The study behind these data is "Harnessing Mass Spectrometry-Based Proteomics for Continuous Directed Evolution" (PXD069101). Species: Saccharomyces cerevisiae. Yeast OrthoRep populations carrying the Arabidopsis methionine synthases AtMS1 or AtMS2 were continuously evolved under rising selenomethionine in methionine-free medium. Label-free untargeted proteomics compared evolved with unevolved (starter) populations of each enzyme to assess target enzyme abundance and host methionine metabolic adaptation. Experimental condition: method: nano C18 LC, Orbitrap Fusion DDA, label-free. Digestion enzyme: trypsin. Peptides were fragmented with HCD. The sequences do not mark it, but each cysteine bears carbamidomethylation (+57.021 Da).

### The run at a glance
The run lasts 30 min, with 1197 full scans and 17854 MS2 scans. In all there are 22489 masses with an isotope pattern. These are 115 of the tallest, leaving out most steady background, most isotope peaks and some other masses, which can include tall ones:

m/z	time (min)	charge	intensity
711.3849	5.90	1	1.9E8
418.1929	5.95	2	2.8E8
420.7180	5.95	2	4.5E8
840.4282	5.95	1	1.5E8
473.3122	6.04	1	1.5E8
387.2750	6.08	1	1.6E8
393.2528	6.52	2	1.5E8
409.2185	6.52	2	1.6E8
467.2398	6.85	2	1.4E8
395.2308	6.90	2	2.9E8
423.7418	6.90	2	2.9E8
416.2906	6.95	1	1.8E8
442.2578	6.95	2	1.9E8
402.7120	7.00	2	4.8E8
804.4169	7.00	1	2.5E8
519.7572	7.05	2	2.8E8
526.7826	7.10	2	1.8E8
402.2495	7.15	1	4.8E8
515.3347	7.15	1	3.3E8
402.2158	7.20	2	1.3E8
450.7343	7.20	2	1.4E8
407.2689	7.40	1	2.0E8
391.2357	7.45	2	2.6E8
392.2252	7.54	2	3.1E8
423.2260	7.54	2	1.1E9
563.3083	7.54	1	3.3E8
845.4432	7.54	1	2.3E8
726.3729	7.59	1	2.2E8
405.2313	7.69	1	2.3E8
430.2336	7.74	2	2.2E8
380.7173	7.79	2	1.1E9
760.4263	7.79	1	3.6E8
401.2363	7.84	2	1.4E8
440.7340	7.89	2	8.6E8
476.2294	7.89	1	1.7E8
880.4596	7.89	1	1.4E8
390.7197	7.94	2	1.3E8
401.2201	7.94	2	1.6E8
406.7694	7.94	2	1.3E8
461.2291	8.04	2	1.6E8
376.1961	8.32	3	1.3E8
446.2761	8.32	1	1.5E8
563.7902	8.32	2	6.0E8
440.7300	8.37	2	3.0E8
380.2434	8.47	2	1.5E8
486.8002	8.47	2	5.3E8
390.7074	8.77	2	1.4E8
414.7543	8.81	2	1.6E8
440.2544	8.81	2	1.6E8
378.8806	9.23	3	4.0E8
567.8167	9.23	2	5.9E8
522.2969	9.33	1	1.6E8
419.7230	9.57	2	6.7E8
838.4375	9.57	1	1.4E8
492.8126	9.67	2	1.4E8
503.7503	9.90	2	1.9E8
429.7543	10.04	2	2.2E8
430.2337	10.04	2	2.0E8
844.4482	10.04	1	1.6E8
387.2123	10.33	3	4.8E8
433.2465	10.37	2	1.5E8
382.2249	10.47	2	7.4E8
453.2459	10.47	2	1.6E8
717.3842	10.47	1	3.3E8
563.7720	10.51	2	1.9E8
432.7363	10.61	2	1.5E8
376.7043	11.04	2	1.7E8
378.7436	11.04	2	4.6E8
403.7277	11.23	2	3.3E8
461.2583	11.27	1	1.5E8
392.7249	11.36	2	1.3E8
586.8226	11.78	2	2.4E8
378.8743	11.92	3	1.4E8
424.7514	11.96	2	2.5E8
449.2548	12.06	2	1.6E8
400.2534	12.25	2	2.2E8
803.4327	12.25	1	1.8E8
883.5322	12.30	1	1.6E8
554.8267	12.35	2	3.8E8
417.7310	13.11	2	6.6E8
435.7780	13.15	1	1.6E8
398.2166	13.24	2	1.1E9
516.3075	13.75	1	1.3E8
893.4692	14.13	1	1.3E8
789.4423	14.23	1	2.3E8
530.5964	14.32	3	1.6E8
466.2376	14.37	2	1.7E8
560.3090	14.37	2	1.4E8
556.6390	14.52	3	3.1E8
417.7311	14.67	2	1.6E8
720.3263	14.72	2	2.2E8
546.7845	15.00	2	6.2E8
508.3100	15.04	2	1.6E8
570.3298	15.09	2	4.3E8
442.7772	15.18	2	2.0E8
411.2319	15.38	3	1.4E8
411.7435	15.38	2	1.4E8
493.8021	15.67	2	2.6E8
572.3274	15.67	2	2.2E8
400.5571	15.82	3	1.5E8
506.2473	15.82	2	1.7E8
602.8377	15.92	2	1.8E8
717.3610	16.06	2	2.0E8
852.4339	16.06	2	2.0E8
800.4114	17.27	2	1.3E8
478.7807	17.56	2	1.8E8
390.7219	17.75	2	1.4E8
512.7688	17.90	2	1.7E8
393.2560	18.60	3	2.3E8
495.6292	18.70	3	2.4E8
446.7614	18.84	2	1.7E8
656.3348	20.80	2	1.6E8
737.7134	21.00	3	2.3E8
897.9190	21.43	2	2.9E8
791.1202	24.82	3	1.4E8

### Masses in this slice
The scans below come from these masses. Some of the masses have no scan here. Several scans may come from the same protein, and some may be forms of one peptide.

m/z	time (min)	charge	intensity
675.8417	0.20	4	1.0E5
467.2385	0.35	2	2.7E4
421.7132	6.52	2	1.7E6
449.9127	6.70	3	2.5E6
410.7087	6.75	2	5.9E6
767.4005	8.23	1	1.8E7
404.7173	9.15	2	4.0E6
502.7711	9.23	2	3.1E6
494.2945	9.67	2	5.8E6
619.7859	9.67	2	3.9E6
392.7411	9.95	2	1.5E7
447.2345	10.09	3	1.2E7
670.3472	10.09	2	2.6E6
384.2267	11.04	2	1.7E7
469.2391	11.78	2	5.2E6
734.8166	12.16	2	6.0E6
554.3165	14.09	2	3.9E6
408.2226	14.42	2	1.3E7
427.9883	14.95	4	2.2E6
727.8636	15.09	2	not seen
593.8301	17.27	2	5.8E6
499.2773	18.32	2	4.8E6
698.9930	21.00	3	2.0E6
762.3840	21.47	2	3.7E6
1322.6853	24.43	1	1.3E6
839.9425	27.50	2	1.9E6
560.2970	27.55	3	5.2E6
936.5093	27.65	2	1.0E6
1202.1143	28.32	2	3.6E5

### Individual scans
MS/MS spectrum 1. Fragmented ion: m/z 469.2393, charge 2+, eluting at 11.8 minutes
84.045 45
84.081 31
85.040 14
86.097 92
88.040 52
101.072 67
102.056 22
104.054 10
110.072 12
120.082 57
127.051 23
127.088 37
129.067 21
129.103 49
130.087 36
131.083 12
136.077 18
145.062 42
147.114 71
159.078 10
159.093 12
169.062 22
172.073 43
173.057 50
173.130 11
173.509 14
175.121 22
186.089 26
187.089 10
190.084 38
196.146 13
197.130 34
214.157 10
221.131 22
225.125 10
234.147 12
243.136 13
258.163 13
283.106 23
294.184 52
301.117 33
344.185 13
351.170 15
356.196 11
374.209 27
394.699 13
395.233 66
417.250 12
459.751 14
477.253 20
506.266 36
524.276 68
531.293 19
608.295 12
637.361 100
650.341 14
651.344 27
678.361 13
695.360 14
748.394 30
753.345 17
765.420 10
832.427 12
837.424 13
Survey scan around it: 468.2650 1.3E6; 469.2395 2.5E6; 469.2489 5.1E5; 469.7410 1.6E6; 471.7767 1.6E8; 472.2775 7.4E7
Match: DGQLETFK, probability 0.99
Protein: Aconitate hydratase, mitochondrial (ACO1, P19414)
Interpreted peaks: E-H2O immonium at 84.05, K-NH3 immonium at 84.08, L/I immonium at 86.10, a1 at 88.04, Q immonium at 101.07, E immonium at 102.06, F immonium at 120.08, y1-H2O at 129.10, y1-NH3 at 130.09, a2 at 145.06, y1 at 147.11, b2 at 173.06, int GQ at 186.09, int LE-H2O at 225.13, int LE at 243.14, b3-H2O at 283.11, y2 at 294.18, b3 at 301.12, int LET at 344.19, y6-H2O++ at 374.21, y3 at 395.23, y4-H2O at 506.27, y4 at 524.28, y5 at 637.36, y6-NH3 at 748.39, y6 at 765.42

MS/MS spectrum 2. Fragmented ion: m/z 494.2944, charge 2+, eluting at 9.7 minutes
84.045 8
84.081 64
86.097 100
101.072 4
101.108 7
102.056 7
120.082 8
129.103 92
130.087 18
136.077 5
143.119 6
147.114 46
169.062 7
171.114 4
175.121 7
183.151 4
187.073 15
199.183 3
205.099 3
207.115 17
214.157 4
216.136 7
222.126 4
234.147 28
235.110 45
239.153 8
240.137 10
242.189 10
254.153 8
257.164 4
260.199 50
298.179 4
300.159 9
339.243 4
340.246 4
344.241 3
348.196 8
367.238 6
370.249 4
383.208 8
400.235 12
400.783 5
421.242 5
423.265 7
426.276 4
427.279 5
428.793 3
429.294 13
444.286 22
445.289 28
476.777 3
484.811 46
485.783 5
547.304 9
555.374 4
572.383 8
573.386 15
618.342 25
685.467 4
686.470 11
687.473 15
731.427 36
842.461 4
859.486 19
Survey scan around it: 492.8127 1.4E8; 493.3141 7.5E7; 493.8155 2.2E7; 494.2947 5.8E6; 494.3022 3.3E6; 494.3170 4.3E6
Match: KQIAFPQR, probability 0.99
Protein: Large ribosomal subunit protein uL29A (RPL35A, P0CX84)
Interpreted peaks: Q-NH3 immonium at 84.05, K-NH3 immonium at 84.08, L/I immonium at 86.10, Q immonium at 101.07, a1 at 101.11, F immonium at 120.08, y1 at 175.12, b2-H2O at 239.15, b2-NH3 at 240.14, b2 at 257.16, b3 at 370.25, y3-NH3 at 383.21, y3 at 400.24, p-NH3++ at 485.78, y4 at 547.30, y5 at 618.34, y6 at 731.43, y7-NH3 at 842.46, y7 at 859.49
Looks chimeric with: EGIIKPISK/2 at m/z 492.81, with y1 at 147.11, b2 at 187.07, y2 at 234.15, b3 at 300.16, y4 at 444.29, y5 at 572.38, y6 at 685.47

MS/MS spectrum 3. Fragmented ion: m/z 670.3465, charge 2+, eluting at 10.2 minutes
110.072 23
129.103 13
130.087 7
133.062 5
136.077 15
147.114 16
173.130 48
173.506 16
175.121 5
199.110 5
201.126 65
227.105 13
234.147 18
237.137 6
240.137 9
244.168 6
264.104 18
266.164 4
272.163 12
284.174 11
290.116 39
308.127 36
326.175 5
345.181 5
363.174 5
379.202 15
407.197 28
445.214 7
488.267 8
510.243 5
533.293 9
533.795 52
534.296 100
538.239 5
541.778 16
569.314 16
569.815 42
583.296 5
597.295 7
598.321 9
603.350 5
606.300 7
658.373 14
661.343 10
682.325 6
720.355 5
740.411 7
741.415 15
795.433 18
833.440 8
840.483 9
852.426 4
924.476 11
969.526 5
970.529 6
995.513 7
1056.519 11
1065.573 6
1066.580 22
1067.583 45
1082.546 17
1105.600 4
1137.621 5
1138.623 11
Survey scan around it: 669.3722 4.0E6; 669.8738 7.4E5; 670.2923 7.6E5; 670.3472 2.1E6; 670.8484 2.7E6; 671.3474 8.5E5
Match: GSISAEHGIGFHK, probability 0.99
Protein: D-2-hydroxyglutarate--pyruvate transhydrogenase DLD3 (DLD3, P39976)
Interpreted peaks: H immonium at 110.07, y1-H2O at 129.10, y1-NH3 at 130.09, y1 at 147.11, b3-H2O at 240.14, y2-H2O at 266.16, int ISA at 272.16, y2 at 284.17, b4 at 345.18, y4 at 488.27, y10++ at 541.78, b12++ at 597.30, y11++ at 598.32, y6 at 658.37, p-H2O++ at 661.34, b7 at 682.33, y7 at 795.43, b9 at 852.43, y8 at 924.48, y9 at 995.51, b11 at 1056.52, y10 at 1082.55

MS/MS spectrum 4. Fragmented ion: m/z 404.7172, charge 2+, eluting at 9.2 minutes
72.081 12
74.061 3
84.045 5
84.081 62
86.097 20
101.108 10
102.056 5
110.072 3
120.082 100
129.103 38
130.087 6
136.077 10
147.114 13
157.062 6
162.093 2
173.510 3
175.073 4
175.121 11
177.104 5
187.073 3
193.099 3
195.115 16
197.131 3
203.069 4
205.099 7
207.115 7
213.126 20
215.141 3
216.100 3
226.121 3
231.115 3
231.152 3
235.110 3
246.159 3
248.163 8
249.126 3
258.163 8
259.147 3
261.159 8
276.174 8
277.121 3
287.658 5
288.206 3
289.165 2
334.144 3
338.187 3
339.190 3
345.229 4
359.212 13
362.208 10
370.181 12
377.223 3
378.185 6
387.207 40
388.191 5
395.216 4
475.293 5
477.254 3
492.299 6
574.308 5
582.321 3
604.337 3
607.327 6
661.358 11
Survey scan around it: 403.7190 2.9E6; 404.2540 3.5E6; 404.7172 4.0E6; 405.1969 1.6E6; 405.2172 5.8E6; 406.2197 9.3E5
Match: FGEITNK, probability 0.99
Protein: ATPase GET3 (GET3, Q12154)
Interpreted peaks: T immonium at 74.06, E-H2O immonium at 84.05, K-NH3 immonium at 84.08, L/I immonium at 86.10, K immonium at 101.11, E immonium at 102.06, F immonium at 120.08, y1-H2O at 129.10, y1-NH3 at 130.09, y1 at 147.11, a2 at 177.10, b2 at 205.10, y2 at 261.16, b3 at 334.14, y3 at 362.21, y4 at 475.29, y5 at 604.34, y6 at 661.36

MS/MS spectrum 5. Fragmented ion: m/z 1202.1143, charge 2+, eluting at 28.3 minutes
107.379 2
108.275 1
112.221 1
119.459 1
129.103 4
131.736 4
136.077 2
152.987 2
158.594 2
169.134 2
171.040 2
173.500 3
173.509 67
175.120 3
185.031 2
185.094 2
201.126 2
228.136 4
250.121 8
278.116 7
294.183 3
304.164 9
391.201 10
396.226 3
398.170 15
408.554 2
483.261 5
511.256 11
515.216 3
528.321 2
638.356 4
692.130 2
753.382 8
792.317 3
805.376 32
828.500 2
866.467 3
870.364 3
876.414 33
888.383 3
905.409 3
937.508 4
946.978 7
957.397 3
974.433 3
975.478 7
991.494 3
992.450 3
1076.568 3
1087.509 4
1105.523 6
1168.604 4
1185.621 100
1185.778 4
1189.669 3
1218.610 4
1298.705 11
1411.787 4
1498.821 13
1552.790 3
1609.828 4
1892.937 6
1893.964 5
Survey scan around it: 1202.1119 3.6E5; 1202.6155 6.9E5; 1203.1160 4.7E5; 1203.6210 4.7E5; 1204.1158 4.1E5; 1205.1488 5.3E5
Match: NYINDN[Deamidated]GLSLIPLVAPSTTDER, probability 0.80; alternatively NYIN[Deamidated]DNGLSLIPLVAPSTTDER, probability 0.15
These differ only in where the modification sits.
Protein: Tryptophan synthase (TRP5, P00931)
Interpreted peaks (best match): Y immonium at 136.08, y1 at 175.12, int PS at 185.09, int LS at 201.13, int IN at 228.14, a2 at 250.12, b2 at 278.12, y2 at 304.16, b3 at 391.20, b7 at 792.32, y7 at 805.38, y8 at 876.41, b8-NH3 at 888.38, b8 at 905.41, b9-H2O at 974.43, y9 at 975.48, b10-H2O at 1087.51, b10 at 1105.52, y11-NH3 at 1168.60, y11 at 1185.62, b11 at 1218.61, y12 at 1298.71, y13 at 1411.79, y14 at 1498.82

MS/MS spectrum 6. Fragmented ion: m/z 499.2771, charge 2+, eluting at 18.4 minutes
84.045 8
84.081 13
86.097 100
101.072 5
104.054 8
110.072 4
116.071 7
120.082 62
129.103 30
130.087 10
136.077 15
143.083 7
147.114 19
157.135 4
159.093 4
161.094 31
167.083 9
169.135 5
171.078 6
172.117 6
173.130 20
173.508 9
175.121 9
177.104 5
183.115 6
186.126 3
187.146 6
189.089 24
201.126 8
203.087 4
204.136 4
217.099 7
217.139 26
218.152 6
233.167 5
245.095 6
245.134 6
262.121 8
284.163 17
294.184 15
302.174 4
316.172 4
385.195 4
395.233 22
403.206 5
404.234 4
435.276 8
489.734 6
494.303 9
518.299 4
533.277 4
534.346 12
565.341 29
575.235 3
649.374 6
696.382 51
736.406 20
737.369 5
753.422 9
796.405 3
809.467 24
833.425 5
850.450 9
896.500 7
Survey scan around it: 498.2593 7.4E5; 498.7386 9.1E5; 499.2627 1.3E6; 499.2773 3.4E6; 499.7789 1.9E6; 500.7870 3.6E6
Match: MITASFLSK, probability 0.90
Protein: Deoxyribodipyrimidine photo-lyase, mitochondrial (PHR1, P05066)
Interpreted peaks: K-NH3 immonium at 84.08, L/I immonium at 86.10, M immonium at 104.05, F immonium at 120.08, y1-H2O at 129.10, y1-NH3 at 130.09, y1 at 147.11, a2 at 217.14, b2 at 245.13, y4 at 494.30, y7 at 753.42, b8-H2O at 833.43

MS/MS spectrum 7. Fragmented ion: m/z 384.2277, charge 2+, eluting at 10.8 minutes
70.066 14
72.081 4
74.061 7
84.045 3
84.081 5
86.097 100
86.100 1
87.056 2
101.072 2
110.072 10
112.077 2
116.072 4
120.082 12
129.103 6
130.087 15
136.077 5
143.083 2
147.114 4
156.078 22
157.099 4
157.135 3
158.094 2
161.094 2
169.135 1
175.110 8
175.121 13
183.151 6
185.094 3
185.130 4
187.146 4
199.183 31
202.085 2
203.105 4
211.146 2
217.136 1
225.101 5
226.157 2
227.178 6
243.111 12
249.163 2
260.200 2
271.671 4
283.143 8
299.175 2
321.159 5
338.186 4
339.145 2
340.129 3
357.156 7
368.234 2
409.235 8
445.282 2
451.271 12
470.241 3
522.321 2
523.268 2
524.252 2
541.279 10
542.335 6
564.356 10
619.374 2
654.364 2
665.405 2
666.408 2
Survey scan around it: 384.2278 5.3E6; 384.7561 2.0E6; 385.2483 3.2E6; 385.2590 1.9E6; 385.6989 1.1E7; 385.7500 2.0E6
Match: LIGHEAK, probability 0.65
Protein: RNA polymerase I-specific transcription initiation factor RRN7 (RRN7, P40992), if the peptide is right
Interpreted peaks: E-H2O immonium at 84.05, K-NH3 immonium at 84.08, L/I immonium at 86.10, H immonium at 110.07, y1-H2O at 129.10, y1-NH3 at 130.09, y1 at 147.11, a2 at 199.18, b2 at 227.18, y5-H2O at 523.27, y5-NH3 at 524.25, y5 at 541.28, y6 at 654.36

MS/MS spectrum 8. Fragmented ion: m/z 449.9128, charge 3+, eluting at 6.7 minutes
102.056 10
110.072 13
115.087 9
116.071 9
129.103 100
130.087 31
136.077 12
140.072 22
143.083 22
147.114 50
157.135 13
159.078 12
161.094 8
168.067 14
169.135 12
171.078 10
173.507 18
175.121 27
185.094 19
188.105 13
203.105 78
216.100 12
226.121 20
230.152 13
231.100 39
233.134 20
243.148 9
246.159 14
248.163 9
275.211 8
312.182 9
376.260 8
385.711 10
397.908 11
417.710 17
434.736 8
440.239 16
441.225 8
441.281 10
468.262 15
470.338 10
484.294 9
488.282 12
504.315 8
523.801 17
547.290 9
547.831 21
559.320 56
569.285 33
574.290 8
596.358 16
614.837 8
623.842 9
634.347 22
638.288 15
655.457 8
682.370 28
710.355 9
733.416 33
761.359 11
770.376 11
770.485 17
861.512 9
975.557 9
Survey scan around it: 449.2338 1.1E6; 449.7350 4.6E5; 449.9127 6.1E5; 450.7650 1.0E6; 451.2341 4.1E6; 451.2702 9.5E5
Match: TEAANKVEETKK, probability 0.99
Protein: Protein ZEO1 (ZEO1, Q08245)
Interpreted peaks: E immonium at 102.06, y1-H2O at 129.10, y1-NH3 at 130.09, y1 at 147.11, a2 at 203.11, b2 at 231.10, y2 at 275.21, y3 at 376.26, y8++ at 488.28, y9++ at 523.80, y10++ at 559.32, y11-H2O++ at 614.84, y11++ at 623.84, y5 at 634.35, y6 at 733.42, y7 at 861.51, y8 at 975.56

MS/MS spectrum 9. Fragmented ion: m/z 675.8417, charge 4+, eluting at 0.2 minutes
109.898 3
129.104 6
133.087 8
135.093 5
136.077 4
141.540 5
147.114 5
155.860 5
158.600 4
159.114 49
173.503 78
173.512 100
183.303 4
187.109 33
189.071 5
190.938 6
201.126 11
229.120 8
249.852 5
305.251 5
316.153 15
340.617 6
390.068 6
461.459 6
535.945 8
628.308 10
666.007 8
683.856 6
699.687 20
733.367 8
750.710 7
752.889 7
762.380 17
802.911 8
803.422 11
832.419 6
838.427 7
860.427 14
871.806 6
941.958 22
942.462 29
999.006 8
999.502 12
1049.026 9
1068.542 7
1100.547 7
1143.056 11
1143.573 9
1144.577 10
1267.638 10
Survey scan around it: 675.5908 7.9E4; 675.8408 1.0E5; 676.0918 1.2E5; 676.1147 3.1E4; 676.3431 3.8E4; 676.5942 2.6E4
Match: unidentified

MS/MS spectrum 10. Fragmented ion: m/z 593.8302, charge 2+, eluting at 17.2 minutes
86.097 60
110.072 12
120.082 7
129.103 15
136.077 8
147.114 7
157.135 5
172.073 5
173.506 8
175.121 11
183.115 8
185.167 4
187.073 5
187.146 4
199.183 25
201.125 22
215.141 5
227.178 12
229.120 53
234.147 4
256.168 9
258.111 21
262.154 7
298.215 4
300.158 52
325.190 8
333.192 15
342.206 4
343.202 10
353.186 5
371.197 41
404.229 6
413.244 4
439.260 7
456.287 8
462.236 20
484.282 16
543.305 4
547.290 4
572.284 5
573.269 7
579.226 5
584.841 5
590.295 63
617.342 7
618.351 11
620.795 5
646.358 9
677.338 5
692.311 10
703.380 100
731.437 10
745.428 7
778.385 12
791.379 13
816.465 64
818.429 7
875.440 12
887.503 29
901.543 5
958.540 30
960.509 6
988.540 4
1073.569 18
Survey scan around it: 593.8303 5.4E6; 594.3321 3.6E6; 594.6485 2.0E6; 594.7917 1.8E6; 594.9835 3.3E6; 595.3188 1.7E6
Match: LDAALLQEASR, probability 0.99
Protein: Dolichyl-diphosphooligosaccharide--protein glycosyltransferase subunit SWP1 (SWP1, Q02795)
Interpreted peaks: L/I immonium at 86.10, y1 at 175.12, int DA at 187.07, int LL-CO at 199.18, a2 at 201.13, int LL at 227.18, b2 at 229.12, int AAL at 256.17, int QE at 258.11, y2 at 262.15, int ALL at 298.22, b3 at 300.16, y3 at 333.19, a4 at 343.20, b4-H2O at 353.19, b4 at 371.20, a5 at 456.29, y4 at 462.24, b5 at 484.28, y5-H2O at 572.28, y5-NH3 at 573.27, y5 at 590.30, y6 at 703.38, y7 at 816.47, y8 at 887.50, y9 at 958.54, y10 at 1073.57

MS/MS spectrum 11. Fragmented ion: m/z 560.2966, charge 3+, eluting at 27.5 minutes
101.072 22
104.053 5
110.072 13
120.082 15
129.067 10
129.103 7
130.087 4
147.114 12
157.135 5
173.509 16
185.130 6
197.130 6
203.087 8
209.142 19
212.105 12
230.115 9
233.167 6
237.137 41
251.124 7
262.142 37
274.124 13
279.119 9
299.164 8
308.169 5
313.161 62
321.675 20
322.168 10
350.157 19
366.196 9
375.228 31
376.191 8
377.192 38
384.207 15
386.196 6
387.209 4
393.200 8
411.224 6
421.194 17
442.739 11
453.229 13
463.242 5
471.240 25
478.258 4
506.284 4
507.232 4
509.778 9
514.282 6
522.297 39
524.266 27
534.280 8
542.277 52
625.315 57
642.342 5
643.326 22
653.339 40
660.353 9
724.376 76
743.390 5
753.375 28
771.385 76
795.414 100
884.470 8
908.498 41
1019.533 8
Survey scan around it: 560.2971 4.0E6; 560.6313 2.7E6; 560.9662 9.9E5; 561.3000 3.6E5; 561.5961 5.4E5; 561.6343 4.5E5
Match: HVFSATQLAAMFIDK, probability 0.99
Protein: Heat shock protein homolog SSE1 (SSE1, P32589)
Interpreted peaks: Q immonium at 101.07, M immonium at 104.05, H immonium at 110.07, F immonium at 120.08, y1-H2O at 129.10, y1-NH3 at 130.09, y1 at 147.11, int LA-CO at 157.14, int LA at 185.13, int AM at 203.09, a2 at 209.14, int TQ-H2O at 212.11, int TQ at 230.12, b2 at 237.14, int MF-CO at 251.12, y2 at 262.14, int AAM at 274.12, int MF at 279.12, b6-H2O++ at 313.16, b6++ at 322.17, int AMF at 350.16, b3-H2O at 366.20, y3 at 375.23, int FID at 376.19, b7-H2O++ at 377.19, b3 at 384.21, b7++ at 386.20, int LAAM at 387.21, int AAMF at 421.19, b8++ at 442.74, b4-H2O at 453.23, int AMFI at 463.24, b4 at 471.24, b9++ at 478.26, int MFID at 507.23, y9-H2O++ at 509.78, a5 at 514.28, y4 at 522.30, b5-H2O at 524.27, b5 at 542.28, b6-H2O at 625.32, b6 at 643.33, y5 at 653.34, y6 at 724.38, a7 at 743.39, b7-H2O at 753.38, b7 at 771.39, y7 at 795.41, b8 at 884.47, y8 at 908.50, y9-NH3 at 1019.53

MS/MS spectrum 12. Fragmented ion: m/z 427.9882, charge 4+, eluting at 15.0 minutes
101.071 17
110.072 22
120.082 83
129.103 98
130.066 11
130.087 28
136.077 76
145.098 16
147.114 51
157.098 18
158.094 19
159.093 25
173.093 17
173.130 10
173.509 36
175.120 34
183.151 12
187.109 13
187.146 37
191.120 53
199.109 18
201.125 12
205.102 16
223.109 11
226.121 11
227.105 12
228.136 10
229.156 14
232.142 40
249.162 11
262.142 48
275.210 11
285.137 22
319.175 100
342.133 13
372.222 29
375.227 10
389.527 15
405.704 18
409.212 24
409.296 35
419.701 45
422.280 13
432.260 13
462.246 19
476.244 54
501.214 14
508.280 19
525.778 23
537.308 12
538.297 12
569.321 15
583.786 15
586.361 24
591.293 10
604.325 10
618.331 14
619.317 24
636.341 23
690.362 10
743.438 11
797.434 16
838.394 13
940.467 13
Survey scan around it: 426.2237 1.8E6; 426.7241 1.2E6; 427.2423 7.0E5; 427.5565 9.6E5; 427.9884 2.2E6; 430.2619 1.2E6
Match: TMKPDQHLVINISGR, probability 0.99
Protein: Tryptophan synthase (TRP5, P00931)
Interpreted peaks: Q immonium at 101.07, H immonium at 110.07, y1-NH3 at 158.09, y1 at 175.12, a2 at 205.10, y2 at 232.14, y3 at 319.18, b7++ at 419.70, y4 at 432.26, b8++ at 476.24, b9++ at 525.78, int PDQHL at 591.29, int PDQHLV at 690.36, b7 at 838.39

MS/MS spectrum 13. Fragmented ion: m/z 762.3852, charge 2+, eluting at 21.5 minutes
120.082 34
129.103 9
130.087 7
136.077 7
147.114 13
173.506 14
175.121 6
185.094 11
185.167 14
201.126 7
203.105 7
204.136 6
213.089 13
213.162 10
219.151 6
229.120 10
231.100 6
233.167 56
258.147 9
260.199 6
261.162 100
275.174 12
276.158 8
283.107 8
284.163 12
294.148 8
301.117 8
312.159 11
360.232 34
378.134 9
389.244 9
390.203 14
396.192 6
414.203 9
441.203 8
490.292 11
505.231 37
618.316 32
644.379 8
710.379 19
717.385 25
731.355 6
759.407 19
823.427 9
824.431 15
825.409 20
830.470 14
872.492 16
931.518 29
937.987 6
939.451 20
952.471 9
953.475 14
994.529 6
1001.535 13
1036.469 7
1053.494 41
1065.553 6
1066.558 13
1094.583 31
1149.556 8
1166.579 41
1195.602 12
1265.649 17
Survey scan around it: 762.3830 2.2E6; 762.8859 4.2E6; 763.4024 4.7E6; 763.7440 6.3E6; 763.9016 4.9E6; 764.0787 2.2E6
Match: ETVELESEAFELK, probability 0.90
Protein: ATP synthase subunit 4, mitochondrial (ATP4, P05626)
Interpreted peaks: F immonium at 120.08, y1-H2O at 129.10, y1-NH3 at 130.09, y1 at 147.11, a2 at 203.11, b2-H2O at 213.09, b2 at 231.10, y2 at 260.20, b3-H2O at 312.16, y3 at 389.24, b4-H2O at 441.20, y7 at 823.43, y8 at 952.47, y9 at 1065.55

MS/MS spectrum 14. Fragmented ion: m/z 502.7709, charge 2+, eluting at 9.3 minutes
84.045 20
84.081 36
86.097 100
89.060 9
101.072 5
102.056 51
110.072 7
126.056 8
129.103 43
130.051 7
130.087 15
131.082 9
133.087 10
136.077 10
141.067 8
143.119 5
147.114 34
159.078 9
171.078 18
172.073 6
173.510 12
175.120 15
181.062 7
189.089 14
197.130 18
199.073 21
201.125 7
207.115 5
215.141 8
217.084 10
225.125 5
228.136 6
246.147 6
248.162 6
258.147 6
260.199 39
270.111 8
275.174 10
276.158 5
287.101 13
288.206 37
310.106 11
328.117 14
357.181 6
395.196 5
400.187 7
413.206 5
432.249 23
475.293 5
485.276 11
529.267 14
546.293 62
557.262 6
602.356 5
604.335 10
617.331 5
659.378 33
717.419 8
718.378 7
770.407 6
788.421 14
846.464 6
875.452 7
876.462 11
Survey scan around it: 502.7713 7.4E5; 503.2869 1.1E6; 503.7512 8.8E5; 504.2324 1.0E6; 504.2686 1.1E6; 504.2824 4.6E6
Match: GTEIEQVTK, probability 0.99
Protein: Ankyrin repeat-containing protein YAR1 (YAR1, P46683)
Interpreted peaks: E-H2O immonium at 84.05, K-NH3 immonium at 84.08, L/I immonium at 86.10, Q immonium at 101.07, E immonium at 102.06, y1-H2O at 129.10, y1-NH3 at 130.09, a2 at 131.08, b2-H2O at 141.07, y1 at 147.11, b2 at 159.08, y2 at 248.16, b3-H2O at 270.11, int EQV at 357.18, y4 at 475.29, y5 at 604.34, y6 at 717.42, y7 at 846.46

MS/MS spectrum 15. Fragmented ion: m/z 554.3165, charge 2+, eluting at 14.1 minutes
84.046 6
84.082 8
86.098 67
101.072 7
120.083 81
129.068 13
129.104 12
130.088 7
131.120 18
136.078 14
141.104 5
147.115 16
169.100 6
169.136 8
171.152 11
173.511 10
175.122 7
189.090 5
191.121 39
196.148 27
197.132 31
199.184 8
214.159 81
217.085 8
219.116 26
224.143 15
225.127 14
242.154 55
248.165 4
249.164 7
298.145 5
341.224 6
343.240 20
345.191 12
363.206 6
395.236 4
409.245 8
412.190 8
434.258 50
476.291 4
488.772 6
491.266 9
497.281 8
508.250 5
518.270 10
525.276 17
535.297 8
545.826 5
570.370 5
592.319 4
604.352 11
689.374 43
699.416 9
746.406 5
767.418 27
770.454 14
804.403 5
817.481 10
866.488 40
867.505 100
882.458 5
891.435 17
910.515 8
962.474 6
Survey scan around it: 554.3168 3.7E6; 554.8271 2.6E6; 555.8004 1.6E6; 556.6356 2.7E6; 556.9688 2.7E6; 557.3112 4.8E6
Match: LQVYIQTSR, probability 0.99
Protein: Ribosomal RNA small subunit methyltransferase NEP1 (EMG1, Q06287)
Interpreted peaks: Q-NH3 immonium at 84.05, L/I immonium at 86.10, Q immonium at 101.07, Y immonium at 136.08, y1 at 175.12, a2 at 214.16, b2-H2O at 224.14, b2-NH3 at 225.13, b2 at 242.15, b3 at 341.22, y3-H2O at 345.19, y3 at 363.21, y8-H2O++ at 488.77, y4 at 491.27, y5 at 604.35, y6 at 767.42, y7 at 866.49

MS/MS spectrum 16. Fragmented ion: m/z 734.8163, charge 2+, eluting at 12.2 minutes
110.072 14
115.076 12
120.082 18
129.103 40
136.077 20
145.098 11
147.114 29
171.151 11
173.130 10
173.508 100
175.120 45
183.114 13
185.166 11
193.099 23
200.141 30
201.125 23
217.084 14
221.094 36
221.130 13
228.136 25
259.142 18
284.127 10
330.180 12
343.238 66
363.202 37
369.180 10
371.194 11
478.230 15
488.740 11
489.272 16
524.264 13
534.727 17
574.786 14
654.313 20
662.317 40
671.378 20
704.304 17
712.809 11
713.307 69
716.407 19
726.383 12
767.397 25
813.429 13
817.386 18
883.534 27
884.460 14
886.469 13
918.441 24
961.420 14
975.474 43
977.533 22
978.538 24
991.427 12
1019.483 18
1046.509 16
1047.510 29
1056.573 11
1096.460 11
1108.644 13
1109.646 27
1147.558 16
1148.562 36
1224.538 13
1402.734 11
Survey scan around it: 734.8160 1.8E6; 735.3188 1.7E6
Match: no confident match

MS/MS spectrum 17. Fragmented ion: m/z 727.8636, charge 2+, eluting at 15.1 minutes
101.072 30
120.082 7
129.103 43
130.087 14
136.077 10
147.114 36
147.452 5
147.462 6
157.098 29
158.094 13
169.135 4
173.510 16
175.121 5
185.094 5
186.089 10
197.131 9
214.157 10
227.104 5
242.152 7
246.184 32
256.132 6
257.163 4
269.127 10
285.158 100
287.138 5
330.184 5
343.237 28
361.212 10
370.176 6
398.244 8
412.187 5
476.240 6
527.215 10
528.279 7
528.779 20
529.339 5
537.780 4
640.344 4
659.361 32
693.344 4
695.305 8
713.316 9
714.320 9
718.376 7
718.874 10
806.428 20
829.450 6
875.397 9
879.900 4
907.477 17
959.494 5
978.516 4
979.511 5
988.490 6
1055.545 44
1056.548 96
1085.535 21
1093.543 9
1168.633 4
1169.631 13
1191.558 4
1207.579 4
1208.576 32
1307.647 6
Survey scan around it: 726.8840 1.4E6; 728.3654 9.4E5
Match: SPANPIGTYEYSR, probability 0.65
Protein: Cystathionine gamma-lyase (CYS3, P31373), if the peptide is right
Interpreted peaks: Y immonium at 136.08, a2 at 157.10, y1-NH3 at 158.09, y1 at 175.12, b2 at 185.09, b3 at 256.13, b4 at 370.18, y7 at 875.40, y8 at 988.49, y9 at 1085.54

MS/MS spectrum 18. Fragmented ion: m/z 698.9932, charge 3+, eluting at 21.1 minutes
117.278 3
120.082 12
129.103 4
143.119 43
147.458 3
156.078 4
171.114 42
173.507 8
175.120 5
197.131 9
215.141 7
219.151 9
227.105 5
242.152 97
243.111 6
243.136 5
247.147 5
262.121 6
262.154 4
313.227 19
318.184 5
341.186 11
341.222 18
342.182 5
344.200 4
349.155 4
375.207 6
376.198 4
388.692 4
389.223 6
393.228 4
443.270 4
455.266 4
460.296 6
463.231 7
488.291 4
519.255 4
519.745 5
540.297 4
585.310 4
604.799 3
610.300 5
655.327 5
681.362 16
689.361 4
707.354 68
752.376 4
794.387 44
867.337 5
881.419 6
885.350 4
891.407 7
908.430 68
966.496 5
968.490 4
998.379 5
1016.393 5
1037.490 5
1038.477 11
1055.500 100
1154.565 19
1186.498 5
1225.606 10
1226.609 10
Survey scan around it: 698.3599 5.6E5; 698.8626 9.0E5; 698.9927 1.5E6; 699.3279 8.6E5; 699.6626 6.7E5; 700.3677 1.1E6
Match: EIEEHCSMLGLDPEIVSH, probability 0.90
Protein: Elongation factor 3A (YEF3, P16521)
Interpreted peaks: y1 at 156.08, a2 at 215.14, y2 at 243.11, b2 at 243.14, y6++ at 341.19, y3 at 342.18, y4 at 455.27, y10++ at 540.30, y6 at 681.36, b7-H2O at 867.34, b7 at 885.35, y9 at 966.50, b8-H2O at 998.38, b8 at 1016.39, b10 at 1186.50

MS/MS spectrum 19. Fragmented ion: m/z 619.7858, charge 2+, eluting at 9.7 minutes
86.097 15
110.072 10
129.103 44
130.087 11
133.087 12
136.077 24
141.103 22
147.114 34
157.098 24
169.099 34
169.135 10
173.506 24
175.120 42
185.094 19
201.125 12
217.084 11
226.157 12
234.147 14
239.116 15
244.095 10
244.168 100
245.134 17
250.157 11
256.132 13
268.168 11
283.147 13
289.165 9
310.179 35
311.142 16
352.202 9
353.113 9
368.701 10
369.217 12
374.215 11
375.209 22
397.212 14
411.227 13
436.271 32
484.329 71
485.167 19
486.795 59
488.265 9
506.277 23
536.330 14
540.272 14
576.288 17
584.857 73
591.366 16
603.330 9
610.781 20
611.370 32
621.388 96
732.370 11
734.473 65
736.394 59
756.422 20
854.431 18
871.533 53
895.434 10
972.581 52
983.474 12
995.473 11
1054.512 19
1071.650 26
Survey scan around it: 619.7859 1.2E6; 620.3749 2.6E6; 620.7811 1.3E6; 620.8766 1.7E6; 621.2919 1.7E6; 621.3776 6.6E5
Match: QDSGDPVEYTK, probability 0.90
Protein: Nicotinate phosphoribosyltransferase (NPT1, P39683)
Interpreted peaks: y1-H2O at 129.10, y1-NH3 at 130.09, Y immonium at 136.08, y1 at 147.11, b2 at 244.10, y6++ at 368.70, y3 at 411.23, b5-H2O at 485.17, y4 at 540.27, p-H2O++ at 610.78, y6 at 736.39, y9 at 995.47
Looks chimeric with: APVTHIHPLVR/2 at m/z 620.38, with b2 at 169.10, y1 at 175.12, b3 at 268.17, b4 at 369.22, y4 at 484.33, b5 at 506.28, y5 at 621.39, y6 at 734.47, b7 at 756.42, y7 at 871.53, y8 at 972.58, y9 at 1071.65

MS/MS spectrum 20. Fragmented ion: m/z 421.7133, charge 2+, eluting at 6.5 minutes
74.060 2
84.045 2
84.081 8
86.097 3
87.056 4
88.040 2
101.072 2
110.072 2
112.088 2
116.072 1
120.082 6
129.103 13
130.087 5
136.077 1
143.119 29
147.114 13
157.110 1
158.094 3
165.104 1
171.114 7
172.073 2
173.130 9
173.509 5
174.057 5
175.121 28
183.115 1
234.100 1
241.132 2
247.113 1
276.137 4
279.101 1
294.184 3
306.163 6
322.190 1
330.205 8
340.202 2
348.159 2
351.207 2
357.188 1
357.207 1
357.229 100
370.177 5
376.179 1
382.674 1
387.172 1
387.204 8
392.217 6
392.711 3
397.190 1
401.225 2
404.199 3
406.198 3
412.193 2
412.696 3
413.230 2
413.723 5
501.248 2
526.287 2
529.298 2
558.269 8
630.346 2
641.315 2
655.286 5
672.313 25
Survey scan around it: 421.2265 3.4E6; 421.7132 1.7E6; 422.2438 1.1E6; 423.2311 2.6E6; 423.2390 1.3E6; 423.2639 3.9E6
Match: AVNGNPDR, probability 0.99
Protein: Nicotinate phosphoribosyltransferase (NPT1, P39683)
Interpreted peaks: N immonium at 87.06, D immonium at 88.04, R-NH3 immonium at 112.09, a2 at 143.12, y1-H2O at 157.11, y1-NH3 at 158.09, b2 at 171.11, y1 at 175.12, y3-NH3 at 370.18, y3 at 387.20, y4 at 501.25, y5 at 558.27, y6-NH3 at 655.29, y6 at 672.31

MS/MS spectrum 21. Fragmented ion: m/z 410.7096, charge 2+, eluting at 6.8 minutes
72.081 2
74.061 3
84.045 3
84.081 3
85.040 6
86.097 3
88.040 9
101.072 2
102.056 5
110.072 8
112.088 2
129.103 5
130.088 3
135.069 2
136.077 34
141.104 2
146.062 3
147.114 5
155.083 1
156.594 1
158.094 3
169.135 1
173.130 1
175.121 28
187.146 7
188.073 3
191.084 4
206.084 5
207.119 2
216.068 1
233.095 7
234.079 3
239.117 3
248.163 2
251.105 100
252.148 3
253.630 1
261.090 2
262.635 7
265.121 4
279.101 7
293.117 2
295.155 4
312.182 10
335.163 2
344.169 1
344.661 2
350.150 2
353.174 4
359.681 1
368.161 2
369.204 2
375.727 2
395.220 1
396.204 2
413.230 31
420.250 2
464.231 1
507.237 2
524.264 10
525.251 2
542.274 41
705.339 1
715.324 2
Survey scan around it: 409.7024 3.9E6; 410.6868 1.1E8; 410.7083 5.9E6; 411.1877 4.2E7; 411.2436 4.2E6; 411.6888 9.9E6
Match: TLQESDK, probability 0.60
Protein: Cystathionine gamma-lyase (CYS3, P31373), if the peptide is right
Interpreted peaks: a1 at 74.06, E-H2O immonium at 84.05, K-NH3 immonium at 84.08, L/I immonium at 86.10, D immonium at 88.04, Q immonium at 101.07, E immonium at 102.06, y1-H2O at 129.10, y1-NH3 at 130.09, y1 at 147.11, a2 at 187.15

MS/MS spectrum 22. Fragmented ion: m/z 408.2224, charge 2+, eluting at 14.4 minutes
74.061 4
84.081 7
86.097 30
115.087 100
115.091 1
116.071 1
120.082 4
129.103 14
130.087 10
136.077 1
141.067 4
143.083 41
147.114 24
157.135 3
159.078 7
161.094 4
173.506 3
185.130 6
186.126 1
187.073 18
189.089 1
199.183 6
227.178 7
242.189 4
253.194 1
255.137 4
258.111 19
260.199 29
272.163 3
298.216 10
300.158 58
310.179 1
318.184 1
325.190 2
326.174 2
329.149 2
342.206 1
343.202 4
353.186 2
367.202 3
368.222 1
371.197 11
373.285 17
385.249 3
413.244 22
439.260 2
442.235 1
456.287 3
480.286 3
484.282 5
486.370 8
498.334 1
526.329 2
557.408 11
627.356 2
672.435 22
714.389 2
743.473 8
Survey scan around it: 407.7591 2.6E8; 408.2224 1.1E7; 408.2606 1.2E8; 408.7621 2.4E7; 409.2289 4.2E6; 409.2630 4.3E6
Match: none found

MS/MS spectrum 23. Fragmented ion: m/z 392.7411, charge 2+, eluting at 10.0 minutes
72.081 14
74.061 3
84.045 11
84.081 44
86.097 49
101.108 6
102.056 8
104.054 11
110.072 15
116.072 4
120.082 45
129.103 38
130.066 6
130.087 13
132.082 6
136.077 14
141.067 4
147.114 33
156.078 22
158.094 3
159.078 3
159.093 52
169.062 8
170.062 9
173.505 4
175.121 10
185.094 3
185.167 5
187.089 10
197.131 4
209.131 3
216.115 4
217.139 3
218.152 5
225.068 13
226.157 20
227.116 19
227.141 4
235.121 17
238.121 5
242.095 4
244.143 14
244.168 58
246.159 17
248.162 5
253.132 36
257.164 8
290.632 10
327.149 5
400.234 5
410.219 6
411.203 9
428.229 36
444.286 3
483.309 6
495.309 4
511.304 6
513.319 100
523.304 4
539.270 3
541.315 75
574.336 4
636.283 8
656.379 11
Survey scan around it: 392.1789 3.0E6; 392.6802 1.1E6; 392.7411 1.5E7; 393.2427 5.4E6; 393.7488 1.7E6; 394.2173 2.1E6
Match: SRPSLPK, probability 0.98
Protein: Large ribosomal subunit protein uL29A (RPL35A, P0CX84)
Interpreted peaks: K-NH3 immonium at 84.08, L/I immonium at 86.10, K immonium at 101.11, y1-H2O at 129.10, y1-NH3 at 130.09, y1 at 147.11, y2-H2O at 226.16, b2-NH3 at 227.12, y2-NH3 at 227.14, b2 at 244.14, y2 at 244.17, a4 at 400.23, b4-H2O at 410.22, b4-NH3 at 411.20, b4 at 428.23, y4 at 444.29, a5 at 513.32, b5-H2O at 523.30, b5 at 541.32

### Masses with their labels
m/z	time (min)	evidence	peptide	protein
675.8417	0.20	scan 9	not assigned	-
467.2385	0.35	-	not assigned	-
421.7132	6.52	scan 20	AVNGNPDR	NPT1
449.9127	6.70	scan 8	TEAANKVEETKK	ZEO1
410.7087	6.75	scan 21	TLQESDK (uncertain)	CYS3, if the peptide is right
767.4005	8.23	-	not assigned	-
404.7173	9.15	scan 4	FGEITNK	GET3
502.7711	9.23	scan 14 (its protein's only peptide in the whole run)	GTEIEQVTK	YAR1 (rests on one peptide)
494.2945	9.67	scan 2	KQIAFPQR	RPL35A
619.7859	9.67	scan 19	QDSGDPVEYTK	NPT1
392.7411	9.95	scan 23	SRPSLPK	RPL35A
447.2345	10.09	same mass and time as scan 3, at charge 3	GSISAEHGIGFHK	DLD3
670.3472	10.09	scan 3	GSISAEHGIGFHK	DLD3
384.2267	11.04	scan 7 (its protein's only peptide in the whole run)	LIGHEAK (uncertain)	RRN7, if the peptide is right (rests on one peptide)
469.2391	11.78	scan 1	DGQLETFK	ACO1
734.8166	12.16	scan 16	not assigned	-
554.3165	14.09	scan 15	LQVYIQTSR	EMG1
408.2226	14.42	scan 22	not assigned	-
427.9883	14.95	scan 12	TMKPDQHLVINISGR	TRP5
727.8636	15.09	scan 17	SPANPIGTYEYSR (uncertain)	CYS3, if the peptide is right
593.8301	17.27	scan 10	LDAALLQEASR	SWP1
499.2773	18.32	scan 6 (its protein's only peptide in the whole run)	MITASFLSK	PHR1 (rests on one peptide)
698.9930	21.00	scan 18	EIEEHCSMLGLDPEIVSH	YEF3
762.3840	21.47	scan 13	ETVELESEAFELK	ATP4
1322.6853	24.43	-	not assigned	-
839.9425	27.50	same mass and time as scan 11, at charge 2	HVFSATQLAAMFIDK	SSE1
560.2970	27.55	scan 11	HVFSATQLAAMFIDK	SSE1
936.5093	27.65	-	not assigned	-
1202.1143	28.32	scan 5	NYINDN[Deamidated]GLSLIPLVAPSTTDER (site uncertain)	TRP5

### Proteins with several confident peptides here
- Scans 2 and 23: 2 peptides of Large ribosomal subunit protein uL29A (RPL35A, P0CX84). These scans cover residues 37-43 and 107-114 of its 120 residues.
- Scans 5 and 12: 2 peptides of Tryptophan synthase (TRP5, P00931). These scans cover residues 142-163 and 662-676 of its 707 residues.
- Scans 19 and 20: 2 peptides of Nicotinate phosphoribosyltransferase (NPT1, P39683). These scans cover residues 198-205 and 295-305 of its 429 residues.